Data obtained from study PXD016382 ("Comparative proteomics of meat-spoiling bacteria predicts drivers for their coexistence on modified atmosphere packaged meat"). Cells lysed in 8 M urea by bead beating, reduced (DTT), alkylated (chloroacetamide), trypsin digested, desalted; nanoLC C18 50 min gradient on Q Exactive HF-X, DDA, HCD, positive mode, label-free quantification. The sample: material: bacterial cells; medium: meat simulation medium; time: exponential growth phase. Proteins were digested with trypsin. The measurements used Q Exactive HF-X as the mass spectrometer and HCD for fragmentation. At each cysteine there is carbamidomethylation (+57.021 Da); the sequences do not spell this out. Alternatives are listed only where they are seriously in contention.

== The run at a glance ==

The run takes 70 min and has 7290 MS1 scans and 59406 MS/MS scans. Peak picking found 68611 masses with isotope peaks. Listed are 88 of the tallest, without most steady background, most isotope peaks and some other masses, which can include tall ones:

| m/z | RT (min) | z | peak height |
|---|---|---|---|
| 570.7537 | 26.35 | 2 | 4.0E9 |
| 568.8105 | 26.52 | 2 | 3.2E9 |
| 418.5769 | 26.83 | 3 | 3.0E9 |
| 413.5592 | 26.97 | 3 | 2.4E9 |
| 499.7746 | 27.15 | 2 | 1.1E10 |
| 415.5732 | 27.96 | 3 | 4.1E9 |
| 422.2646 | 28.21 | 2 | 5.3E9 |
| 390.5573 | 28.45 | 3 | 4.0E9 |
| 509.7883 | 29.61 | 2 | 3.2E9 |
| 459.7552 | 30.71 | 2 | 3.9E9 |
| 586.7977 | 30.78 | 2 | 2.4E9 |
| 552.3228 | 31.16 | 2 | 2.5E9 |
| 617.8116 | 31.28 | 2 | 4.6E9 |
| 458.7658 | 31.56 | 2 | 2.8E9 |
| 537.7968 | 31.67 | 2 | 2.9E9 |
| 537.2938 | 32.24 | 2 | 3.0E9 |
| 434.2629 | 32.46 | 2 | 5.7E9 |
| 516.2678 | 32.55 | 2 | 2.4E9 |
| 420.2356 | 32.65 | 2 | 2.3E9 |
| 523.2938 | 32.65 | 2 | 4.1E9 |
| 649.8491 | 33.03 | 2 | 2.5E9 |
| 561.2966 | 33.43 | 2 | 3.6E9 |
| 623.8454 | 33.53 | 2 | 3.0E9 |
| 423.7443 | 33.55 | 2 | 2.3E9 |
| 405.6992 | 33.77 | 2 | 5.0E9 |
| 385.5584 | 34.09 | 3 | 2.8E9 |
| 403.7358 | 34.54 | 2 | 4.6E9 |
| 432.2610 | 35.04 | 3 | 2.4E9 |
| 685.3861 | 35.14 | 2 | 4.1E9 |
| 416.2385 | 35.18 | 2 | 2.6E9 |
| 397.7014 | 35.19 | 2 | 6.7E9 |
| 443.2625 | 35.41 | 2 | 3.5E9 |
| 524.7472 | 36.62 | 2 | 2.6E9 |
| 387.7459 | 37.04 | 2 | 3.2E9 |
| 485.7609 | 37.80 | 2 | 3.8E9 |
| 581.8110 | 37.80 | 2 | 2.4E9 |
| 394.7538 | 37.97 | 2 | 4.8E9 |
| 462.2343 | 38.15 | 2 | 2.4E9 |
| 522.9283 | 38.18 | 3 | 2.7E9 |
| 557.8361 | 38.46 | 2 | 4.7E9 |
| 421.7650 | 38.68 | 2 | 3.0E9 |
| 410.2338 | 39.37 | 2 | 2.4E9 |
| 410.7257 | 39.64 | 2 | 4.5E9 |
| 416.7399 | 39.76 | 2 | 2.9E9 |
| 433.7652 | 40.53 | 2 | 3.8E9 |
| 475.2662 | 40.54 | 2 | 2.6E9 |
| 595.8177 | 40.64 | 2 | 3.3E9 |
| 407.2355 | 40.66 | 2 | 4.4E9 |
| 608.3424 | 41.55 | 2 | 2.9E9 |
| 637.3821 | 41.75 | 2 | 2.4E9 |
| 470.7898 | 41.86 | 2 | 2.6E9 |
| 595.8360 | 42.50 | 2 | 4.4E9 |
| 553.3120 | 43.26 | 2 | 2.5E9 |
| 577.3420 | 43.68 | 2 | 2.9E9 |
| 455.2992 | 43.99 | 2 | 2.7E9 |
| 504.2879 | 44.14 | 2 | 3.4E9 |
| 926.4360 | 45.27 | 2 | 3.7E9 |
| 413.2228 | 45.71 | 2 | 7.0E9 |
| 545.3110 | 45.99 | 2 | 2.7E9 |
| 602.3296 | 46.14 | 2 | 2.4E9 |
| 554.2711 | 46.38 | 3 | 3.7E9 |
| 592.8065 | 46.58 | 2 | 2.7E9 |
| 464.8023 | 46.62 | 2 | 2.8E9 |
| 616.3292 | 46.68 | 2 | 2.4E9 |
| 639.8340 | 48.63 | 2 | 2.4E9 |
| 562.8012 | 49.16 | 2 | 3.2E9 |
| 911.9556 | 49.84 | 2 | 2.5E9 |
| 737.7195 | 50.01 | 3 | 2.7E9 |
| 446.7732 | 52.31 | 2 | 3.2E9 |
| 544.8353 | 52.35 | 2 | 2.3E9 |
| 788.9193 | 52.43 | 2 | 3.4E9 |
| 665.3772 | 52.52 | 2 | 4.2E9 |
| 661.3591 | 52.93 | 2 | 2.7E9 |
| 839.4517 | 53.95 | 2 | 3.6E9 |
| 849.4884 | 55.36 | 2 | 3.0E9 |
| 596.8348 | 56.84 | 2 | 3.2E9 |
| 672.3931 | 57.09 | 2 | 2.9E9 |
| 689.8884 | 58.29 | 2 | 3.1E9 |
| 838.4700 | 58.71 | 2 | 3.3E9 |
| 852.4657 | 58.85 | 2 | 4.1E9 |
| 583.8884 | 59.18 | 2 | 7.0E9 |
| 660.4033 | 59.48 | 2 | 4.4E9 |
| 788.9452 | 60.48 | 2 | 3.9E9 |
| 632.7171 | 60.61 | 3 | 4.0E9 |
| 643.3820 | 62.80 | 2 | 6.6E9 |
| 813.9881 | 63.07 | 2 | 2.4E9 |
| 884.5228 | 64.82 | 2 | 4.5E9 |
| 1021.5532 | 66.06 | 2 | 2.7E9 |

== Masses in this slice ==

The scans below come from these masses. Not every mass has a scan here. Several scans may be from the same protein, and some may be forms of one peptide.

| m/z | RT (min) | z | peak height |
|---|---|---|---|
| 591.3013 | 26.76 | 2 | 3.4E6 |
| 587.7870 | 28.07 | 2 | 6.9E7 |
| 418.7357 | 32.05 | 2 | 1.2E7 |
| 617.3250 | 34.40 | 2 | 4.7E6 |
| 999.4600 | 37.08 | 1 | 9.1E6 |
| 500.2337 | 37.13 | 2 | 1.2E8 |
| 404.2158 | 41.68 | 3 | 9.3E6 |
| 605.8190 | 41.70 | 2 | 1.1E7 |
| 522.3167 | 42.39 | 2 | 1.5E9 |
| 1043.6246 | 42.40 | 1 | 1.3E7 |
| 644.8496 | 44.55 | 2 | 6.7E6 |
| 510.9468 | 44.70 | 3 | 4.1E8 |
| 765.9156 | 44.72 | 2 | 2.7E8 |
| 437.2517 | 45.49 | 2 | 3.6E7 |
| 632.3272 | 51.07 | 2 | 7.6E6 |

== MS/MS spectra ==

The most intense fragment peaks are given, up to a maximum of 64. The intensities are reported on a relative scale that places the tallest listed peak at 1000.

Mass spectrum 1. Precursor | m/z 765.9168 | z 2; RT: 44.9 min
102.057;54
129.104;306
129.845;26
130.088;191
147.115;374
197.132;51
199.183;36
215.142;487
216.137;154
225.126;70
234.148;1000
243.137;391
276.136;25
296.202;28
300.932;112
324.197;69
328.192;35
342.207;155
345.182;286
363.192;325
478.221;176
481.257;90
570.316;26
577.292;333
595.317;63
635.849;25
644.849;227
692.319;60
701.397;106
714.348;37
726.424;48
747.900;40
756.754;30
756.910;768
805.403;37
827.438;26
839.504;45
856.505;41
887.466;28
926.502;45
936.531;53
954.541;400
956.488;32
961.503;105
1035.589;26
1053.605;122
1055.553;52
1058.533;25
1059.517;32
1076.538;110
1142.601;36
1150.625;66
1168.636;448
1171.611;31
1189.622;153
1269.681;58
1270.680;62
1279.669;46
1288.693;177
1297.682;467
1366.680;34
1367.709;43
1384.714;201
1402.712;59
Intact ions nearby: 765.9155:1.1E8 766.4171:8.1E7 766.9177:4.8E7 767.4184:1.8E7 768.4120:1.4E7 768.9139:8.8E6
Match: EIVIDRLDVDESK
Est. probability: 0.99
Lower-ranked matches: n/a
From: Acyl carrier protein (acpA, A0A1D2KVW7)
Marked peaks:
102.057  a1
129.104  y1-H2O
130.088  y1-NH3
147.115  y1
215.142  a2
216.137  y2-H2O
225.126  b2-H2O
234.148  y2
243.137  b2
324.197  b3-H2O
328.192  internal VID
342.207  b3
345.182  y3-H2O
363.192  y3
478.221  y4
481.257  y8^2+
570.316  b5
577.292  y5
595.317  y10^2+
635.849  y11-H2O^2+
644.849  y11^2+
692.319  y6
701.397  y12^2+
726.424  b6
756.910  prec-H2O^2+
805.403  y7
839.504  b7
936.531  b8-H2O
954.541  b8
961.503  y8
1035.589  b9-H2O
1053.605  b9
1058.533  y9-H2O
1059.517  y9-NH3
1076.538  y9
1150.625  b10-H2O
1168.636  b10
1171.611  y10-H2O
1189.622  y10
1269.681  a11
1270.680  y11-H2O
1279.669  b11-H2O
1288.693  y11
1297.682  b11
1384.714  b12

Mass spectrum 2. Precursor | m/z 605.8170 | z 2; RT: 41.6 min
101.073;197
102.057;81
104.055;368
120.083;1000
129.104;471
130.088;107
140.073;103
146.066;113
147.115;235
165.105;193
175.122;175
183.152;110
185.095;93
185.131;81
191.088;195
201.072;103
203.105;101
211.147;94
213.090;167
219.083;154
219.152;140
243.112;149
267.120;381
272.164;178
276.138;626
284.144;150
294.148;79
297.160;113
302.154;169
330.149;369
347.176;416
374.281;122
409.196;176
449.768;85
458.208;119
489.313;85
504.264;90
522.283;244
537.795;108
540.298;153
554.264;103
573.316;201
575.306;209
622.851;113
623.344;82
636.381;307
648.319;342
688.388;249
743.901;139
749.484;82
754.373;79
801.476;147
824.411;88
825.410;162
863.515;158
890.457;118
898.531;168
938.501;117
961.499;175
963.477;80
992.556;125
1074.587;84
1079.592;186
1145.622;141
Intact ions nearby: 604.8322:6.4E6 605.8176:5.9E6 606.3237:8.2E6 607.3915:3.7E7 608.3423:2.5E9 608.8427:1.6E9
Match: MSENIFDKVK
Est. probability: 0.99
Lower-ranked matches: n/a
From: Acyl carrier protein (acpA, A0A1D2KVW7)
Marked peaks:
102.057  immonium E
104.055  immonium M
120.083  immonium F
129.104  y1-H2O
130.088  y1-NH3
147.115  y1
191.088  a2
201.072  b2-H2O
219.083  b2
374.281  y3
489.313  y4
540.298  y9^2+
636.381  y5
863.515  y7
992.556  y8
1079.592  y9

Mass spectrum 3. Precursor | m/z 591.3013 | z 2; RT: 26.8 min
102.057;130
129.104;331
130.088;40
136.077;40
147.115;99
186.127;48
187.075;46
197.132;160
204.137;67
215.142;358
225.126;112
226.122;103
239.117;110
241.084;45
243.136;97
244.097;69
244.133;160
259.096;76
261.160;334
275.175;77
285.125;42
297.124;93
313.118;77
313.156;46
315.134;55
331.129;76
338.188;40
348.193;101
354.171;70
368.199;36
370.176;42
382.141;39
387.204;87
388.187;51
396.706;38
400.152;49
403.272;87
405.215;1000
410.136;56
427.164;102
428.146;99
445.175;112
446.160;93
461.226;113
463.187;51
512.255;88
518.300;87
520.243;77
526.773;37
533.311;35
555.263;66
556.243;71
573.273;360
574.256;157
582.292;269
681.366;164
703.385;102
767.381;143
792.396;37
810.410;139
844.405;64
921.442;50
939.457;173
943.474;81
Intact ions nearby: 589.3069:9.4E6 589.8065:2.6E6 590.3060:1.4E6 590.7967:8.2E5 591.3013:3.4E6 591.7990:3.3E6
Match: ELEEYDKAGK
Est. probability: 0.90
Lower-ranked matches: n/a
From: Uncharacterized protein (ypiA, A0A2X0QDF5)
Marked peaks:
102.057  a1
129.104  y1-H2O
130.088  y1-NH3
136.077  immonium Y
147.115  y1
186.127  y2-H2O
204.137  y2
215.142  a2
225.126  b2-H2O
243.136  b2
275.175  y3
354.171  b3-H2O
396.706  y7-H2O^2+
403.272  y4
461.226  y8-H2O^2+
518.300  y5
526.773  y9^2+
582.292  prec-H2O^2+
681.366  y6
792.396  y7-H2O
810.410  y7
921.442  y8-H2O
939.457  y8

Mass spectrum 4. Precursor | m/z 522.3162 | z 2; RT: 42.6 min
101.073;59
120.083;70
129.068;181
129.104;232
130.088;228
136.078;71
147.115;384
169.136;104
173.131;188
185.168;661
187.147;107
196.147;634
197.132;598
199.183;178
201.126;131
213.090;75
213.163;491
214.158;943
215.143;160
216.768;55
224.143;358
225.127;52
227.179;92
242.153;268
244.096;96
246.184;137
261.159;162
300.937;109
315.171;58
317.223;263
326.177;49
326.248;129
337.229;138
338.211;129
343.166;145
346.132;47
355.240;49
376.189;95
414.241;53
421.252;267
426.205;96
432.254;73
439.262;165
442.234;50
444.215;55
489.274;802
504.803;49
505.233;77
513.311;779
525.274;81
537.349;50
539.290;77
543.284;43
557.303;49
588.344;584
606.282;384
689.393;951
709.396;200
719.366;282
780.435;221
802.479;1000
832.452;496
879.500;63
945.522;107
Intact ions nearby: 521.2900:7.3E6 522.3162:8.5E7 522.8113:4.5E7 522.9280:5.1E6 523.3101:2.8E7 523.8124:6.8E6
Match: QILTVGDAVK
Est. probability: 0.99
Lower-ranked matches: n/a
From: Acyl carrier protein (acpA, A0A1D2KVW7)
Marked peaks:
101.073  a1
129.104  y1-H2O
130.088  y1-NH3
147.115  y1
173.131  internal TV-CO
187.147  internal LT-CO
197.132  internal LT-H2O
199.183  internal IL-CO
201.126  internal TV
214.158  a2
215.143  internal LT
224.143  b2-H2O
225.127  b2-NH3
227.179  internal IL
242.153  b2
244.096  internal GDA
246.184  y2
317.223  y3
337.229  b3-H2O
338.211  b3-NH3
343.166  internal VGDA
355.240  b3
414.241  y4-H2O
432.254  y4
439.262  b4-NH3
489.274  y5
513.311  prec-H2O^2+
537.349  b5-H2O
588.344  y6
689.393  y7
709.396  b7-H2O
780.435  b8-H2O
802.479  y8
879.500  b9-H2O

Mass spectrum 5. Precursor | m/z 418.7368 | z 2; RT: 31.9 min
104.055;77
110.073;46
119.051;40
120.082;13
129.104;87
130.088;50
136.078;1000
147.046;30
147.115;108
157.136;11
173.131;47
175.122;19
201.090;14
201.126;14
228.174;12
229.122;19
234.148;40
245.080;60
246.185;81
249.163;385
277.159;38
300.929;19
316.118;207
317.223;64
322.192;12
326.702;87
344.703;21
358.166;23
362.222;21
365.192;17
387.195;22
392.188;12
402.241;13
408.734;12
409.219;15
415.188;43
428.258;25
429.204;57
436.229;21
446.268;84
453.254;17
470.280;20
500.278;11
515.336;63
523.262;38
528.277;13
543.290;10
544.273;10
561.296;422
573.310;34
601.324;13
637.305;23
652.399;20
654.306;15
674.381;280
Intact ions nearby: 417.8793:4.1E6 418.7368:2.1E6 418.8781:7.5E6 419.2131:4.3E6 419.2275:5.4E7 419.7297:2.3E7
Match: YLNEAVK
Est. probability: 0.98
Lower-ranked matches: n/a
From: Sugar-binding domain-containing protein (KII88_05225, A0AB35FZ24, Leuconostoc gelidum)
Marked peaks:
129.104  y1-H2O
130.088  y1-NH3
136.078  immonium Y
147.115  y1
201.090  internal EA
228.174  y2-H2O
246.185  y2
249.163  a2
277.159  b2
317.223  y3
428.258  y4-H2O
446.268  y4
543.290  y5-NH3

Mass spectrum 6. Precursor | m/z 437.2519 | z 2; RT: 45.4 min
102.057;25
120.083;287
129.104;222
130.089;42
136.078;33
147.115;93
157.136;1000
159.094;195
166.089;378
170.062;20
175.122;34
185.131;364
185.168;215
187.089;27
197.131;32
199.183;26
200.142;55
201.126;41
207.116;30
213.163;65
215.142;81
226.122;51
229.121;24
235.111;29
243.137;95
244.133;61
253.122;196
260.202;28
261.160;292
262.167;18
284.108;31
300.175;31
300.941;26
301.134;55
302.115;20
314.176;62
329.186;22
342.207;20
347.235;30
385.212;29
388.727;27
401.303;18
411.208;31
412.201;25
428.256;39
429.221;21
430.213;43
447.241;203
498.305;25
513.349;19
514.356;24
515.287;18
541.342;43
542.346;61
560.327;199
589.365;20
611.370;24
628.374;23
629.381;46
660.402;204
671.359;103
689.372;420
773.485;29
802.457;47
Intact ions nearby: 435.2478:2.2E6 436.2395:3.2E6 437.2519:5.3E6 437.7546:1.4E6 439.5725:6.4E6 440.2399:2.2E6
Match: ALELWNK
Est. probability: 0.99
Lower-ranked matches: n/a
From: Uncharacterized protein (ypiA, A0A2X0QDF5)
Marked peaks:
102.057  immonium E
129.104  y1-H2O
130.089  y1-NH3
147.115  y1
157.136  a2
159.094  immonium W
185.131  b2
215.142  internal LE-CO
243.137  internal LE
244.133  y2-NH3
261.160  y2
300.175  internal LW
301.134  internal WN
314.176  b3
411.208  internal ELW-H2O
429.221  internal ELW
430.213  y3-NH3
447.241  y3
560.327  y4
671.359  y5-H2O
689.372  y5
802.457  y6
Probably co-isolated: VIALESLK [z=2] - b2 213.163, y2 260.202, y3 347.235, y5 589.365, y6 660.402, y7 773.485

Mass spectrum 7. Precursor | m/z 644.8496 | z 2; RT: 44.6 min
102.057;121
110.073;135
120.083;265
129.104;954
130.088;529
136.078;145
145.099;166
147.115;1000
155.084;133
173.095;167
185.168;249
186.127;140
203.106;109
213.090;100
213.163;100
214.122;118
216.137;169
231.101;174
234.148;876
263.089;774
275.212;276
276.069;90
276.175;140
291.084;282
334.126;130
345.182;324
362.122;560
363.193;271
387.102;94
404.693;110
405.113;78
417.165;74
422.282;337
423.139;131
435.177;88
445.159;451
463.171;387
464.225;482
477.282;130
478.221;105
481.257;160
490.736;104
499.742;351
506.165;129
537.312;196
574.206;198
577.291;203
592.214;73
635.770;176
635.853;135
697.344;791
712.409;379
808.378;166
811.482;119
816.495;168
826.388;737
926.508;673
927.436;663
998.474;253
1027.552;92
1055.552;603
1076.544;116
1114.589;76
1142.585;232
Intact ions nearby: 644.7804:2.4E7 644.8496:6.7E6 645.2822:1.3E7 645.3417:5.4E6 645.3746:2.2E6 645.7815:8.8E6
Relative to scan 1, the neutral mass is about 242.13 Da lighter. Recurring here: scan 1's y1, y2, y3, y4, y5, y8^2+ and y9. Moved by the same mass: that scan's b8 to 712.409 (b6 here), b9 to 811.482 (b7 here), b10 to 926.508 (b8 here), b11 to 1055.552 (b9 here), b12 to 1142.585 (b10 here).
Match: VIDRLDVDESK
Est. probability: 0.99
Lower-ranked matches: n/a
From: Acyl carrier protein (acpA, A0A1D2KVW7)
Marked peaks:
102.057  immonium E
129.104  y1-H2O
130.088  y1-NH3
147.115  y1
185.168  a2
213.163  b2
216.137  y2-H2O
234.148  y2
345.182  y3-H2O
363.193  y3
478.221  y4
481.257  y8^2+
577.291  y5
712.409  b6
811.482  b7
926.508  b8
1027.552  a9
1055.552  b9
1076.544  y9
1114.589  a10
1142.585  b10

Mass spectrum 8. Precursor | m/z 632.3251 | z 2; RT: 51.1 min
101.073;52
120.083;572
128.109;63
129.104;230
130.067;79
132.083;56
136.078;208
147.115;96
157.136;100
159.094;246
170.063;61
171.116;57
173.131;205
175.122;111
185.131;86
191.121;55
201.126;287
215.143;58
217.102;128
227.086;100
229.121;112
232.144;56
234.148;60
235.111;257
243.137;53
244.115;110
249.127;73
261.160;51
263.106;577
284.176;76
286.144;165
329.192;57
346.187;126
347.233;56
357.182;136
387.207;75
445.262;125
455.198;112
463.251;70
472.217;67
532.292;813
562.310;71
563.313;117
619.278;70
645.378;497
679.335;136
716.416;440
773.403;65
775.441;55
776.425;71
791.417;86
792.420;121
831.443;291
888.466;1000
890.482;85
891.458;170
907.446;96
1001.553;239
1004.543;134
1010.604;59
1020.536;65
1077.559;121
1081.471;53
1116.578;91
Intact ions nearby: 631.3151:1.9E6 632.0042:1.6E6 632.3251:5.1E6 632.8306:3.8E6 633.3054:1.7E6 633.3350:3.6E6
Match: WGLDLTDTTNK
Est. probability: 0.90
Lower-ranked matches: n/a
From: Phage tail tape measure protein (CNY62_02425, A0A291BW48)
Marked peaks:
129.104  y1-H2O
147.115  y1
159.094  immonium W
244.115  b2
261.160  y2
463.251  y4
472.217  b4
679.335  y6
792.420  y7
907.446  y8
1020.536  y9
1077.559  y10
Probably co-isolated: KYGNVQTVIDNVSELSK [z=3] - y2 234.148, y3 347.233, y5 563.313, y7 776.425, b7 791.417, b8 890.482, y8 891.458, y9 1004.543

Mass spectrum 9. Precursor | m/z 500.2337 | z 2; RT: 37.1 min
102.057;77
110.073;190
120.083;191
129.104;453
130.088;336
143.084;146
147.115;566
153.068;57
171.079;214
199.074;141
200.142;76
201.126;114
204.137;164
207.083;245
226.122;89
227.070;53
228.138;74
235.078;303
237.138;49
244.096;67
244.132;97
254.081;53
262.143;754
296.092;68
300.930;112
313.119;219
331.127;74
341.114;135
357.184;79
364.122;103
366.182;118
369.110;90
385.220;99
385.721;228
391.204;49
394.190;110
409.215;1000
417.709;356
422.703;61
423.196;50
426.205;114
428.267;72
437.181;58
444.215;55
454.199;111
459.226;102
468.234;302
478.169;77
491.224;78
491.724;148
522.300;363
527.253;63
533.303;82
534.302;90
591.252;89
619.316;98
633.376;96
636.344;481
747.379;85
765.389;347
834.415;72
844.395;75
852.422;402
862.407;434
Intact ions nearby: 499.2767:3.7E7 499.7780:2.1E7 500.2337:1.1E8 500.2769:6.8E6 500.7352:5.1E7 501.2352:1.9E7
Match: M(ox)SENIFDK
Est. probability: 0.99
Lower-ranked matches: n/a
From: Acyl carrier protein (acpA, A0A1D2KVW7)
Marked peaks:
102.057  immonium E
120.083  immonium F
129.104  y1-H2O
130.088  y1-NH3
147.115  y1
171.079  b2-CH4SO
200.142  internal NI-CO
207.083  a2
228.138  internal NI
235.078  b2
244.096  internal EN
244.132  y2-H2O
262.143  y2
313.119  internal SEN-H2O
331.127  internal SEN
357.184  internal ENI
364.122  b3
391.204  y3-H2O
409.215  y3
417.709  y7-H2O^2+
444.215  internal SENI
468.234  prec-CH4SO^2+
478.169  b4
491.224  prec-H2O^2+
491.724  prec-NH3^2+
522.300  y4
527.253  b5-CH4SO
591.252  b5
619.316  y5-NH3
636.344  y5
747.379  y6-H2O
765.389  y6
834.415  y7-H2O
852.422  y7

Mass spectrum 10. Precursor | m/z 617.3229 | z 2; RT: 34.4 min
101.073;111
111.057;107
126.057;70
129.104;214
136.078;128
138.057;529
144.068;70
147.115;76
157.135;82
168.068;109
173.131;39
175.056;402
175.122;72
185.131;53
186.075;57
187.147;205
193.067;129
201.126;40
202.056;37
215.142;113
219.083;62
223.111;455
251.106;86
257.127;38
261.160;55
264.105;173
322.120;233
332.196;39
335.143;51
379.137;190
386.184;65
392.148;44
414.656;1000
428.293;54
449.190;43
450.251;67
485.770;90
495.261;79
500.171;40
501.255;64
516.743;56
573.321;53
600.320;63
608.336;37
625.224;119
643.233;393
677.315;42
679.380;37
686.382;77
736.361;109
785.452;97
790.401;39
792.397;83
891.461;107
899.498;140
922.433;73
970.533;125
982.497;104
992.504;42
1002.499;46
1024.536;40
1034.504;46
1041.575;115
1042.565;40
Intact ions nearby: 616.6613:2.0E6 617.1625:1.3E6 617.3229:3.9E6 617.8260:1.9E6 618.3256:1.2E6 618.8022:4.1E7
Match: unassigned

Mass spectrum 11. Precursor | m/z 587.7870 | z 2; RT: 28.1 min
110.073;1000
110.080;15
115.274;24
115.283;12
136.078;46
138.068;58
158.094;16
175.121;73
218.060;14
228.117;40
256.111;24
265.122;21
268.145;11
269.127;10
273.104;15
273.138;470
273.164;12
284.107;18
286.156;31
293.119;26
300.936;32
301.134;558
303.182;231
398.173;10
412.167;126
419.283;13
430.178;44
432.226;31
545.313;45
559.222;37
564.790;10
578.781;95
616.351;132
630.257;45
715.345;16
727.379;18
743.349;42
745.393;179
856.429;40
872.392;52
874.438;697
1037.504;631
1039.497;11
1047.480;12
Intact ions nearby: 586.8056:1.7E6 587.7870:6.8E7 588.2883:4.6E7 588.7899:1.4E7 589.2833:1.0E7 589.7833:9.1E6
Match: HYEEALEQR
Est. probability: 0.99
Lower-ranked matches: n/a
From: Uncharacterized protein (ypiA, A0A2X0QDF5)
Marked peaks:
110.073  immonium H
136.078  immonium Y
158.094  y1-NH3
175.121  y1
265.122  internal YE-CO
273.138  a2
286.156  y2-NH3
293.119  internal YE
301.134  b2
303.182  y2
412.167  b3-H2O
430.178  b3
432.226  y3
545.313  y4
559.222  b4
578.781  prec-H2O^2+
616.351  y5
630.257  b5
727.379  y6-H2O
743.349  b6
745.393  y6
856.429  y7-H2O
872.392  b7
874.438  y7
1037.504  y8

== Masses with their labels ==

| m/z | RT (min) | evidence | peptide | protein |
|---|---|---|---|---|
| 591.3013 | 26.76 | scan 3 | ELEEYDKAGK | ypiA |
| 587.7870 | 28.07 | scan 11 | HYEEALEQR | ypiA |
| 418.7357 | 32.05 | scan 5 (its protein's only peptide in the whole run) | YLNEAVK | Sugar-binding domain-containing protein (A0AB35FZ24) (rests on one peptide) |
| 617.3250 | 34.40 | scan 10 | no label | - |
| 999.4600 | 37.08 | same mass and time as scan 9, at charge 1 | M(ox)SENIFDK | acpA |
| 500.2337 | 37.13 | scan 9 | M(ox)SENIFDK | acpA |
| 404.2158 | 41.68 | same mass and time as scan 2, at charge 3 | MSENIFDKVK | acpA |
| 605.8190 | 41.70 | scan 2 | MSENIFDKVK | acpA |
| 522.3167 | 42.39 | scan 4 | QILTVGDAVK | acpA |
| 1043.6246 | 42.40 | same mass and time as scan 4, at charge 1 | QILTVGDAVK | acpA |
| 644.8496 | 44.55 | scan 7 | VIDRLDVDESK | acpA |
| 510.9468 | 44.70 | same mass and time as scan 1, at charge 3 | EIVIDRLDVDESK | acpA |
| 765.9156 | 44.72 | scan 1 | EIVIDRLDVDESK | acpA |
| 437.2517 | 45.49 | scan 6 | ALELWNK | ypiA |
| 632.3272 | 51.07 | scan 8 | WGLDLTDTTNK | Phage tail tape measure protein (A0A291BW48) |

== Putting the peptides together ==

- Scans 1, 2, 4, 7 and 9: 5 peptides of Acyl carrier protein (acpA, A0A1D2KVW7). These scans cover residues 1-23 and 63-72 of its 78 residues.
- Scans 3, 6 and 11: 3 peptides of Uncharacterized protein (ypiA, A0A2X0QDF5). These scans cover residues 196-204, 356-365 and 397-403 of its 425 residues.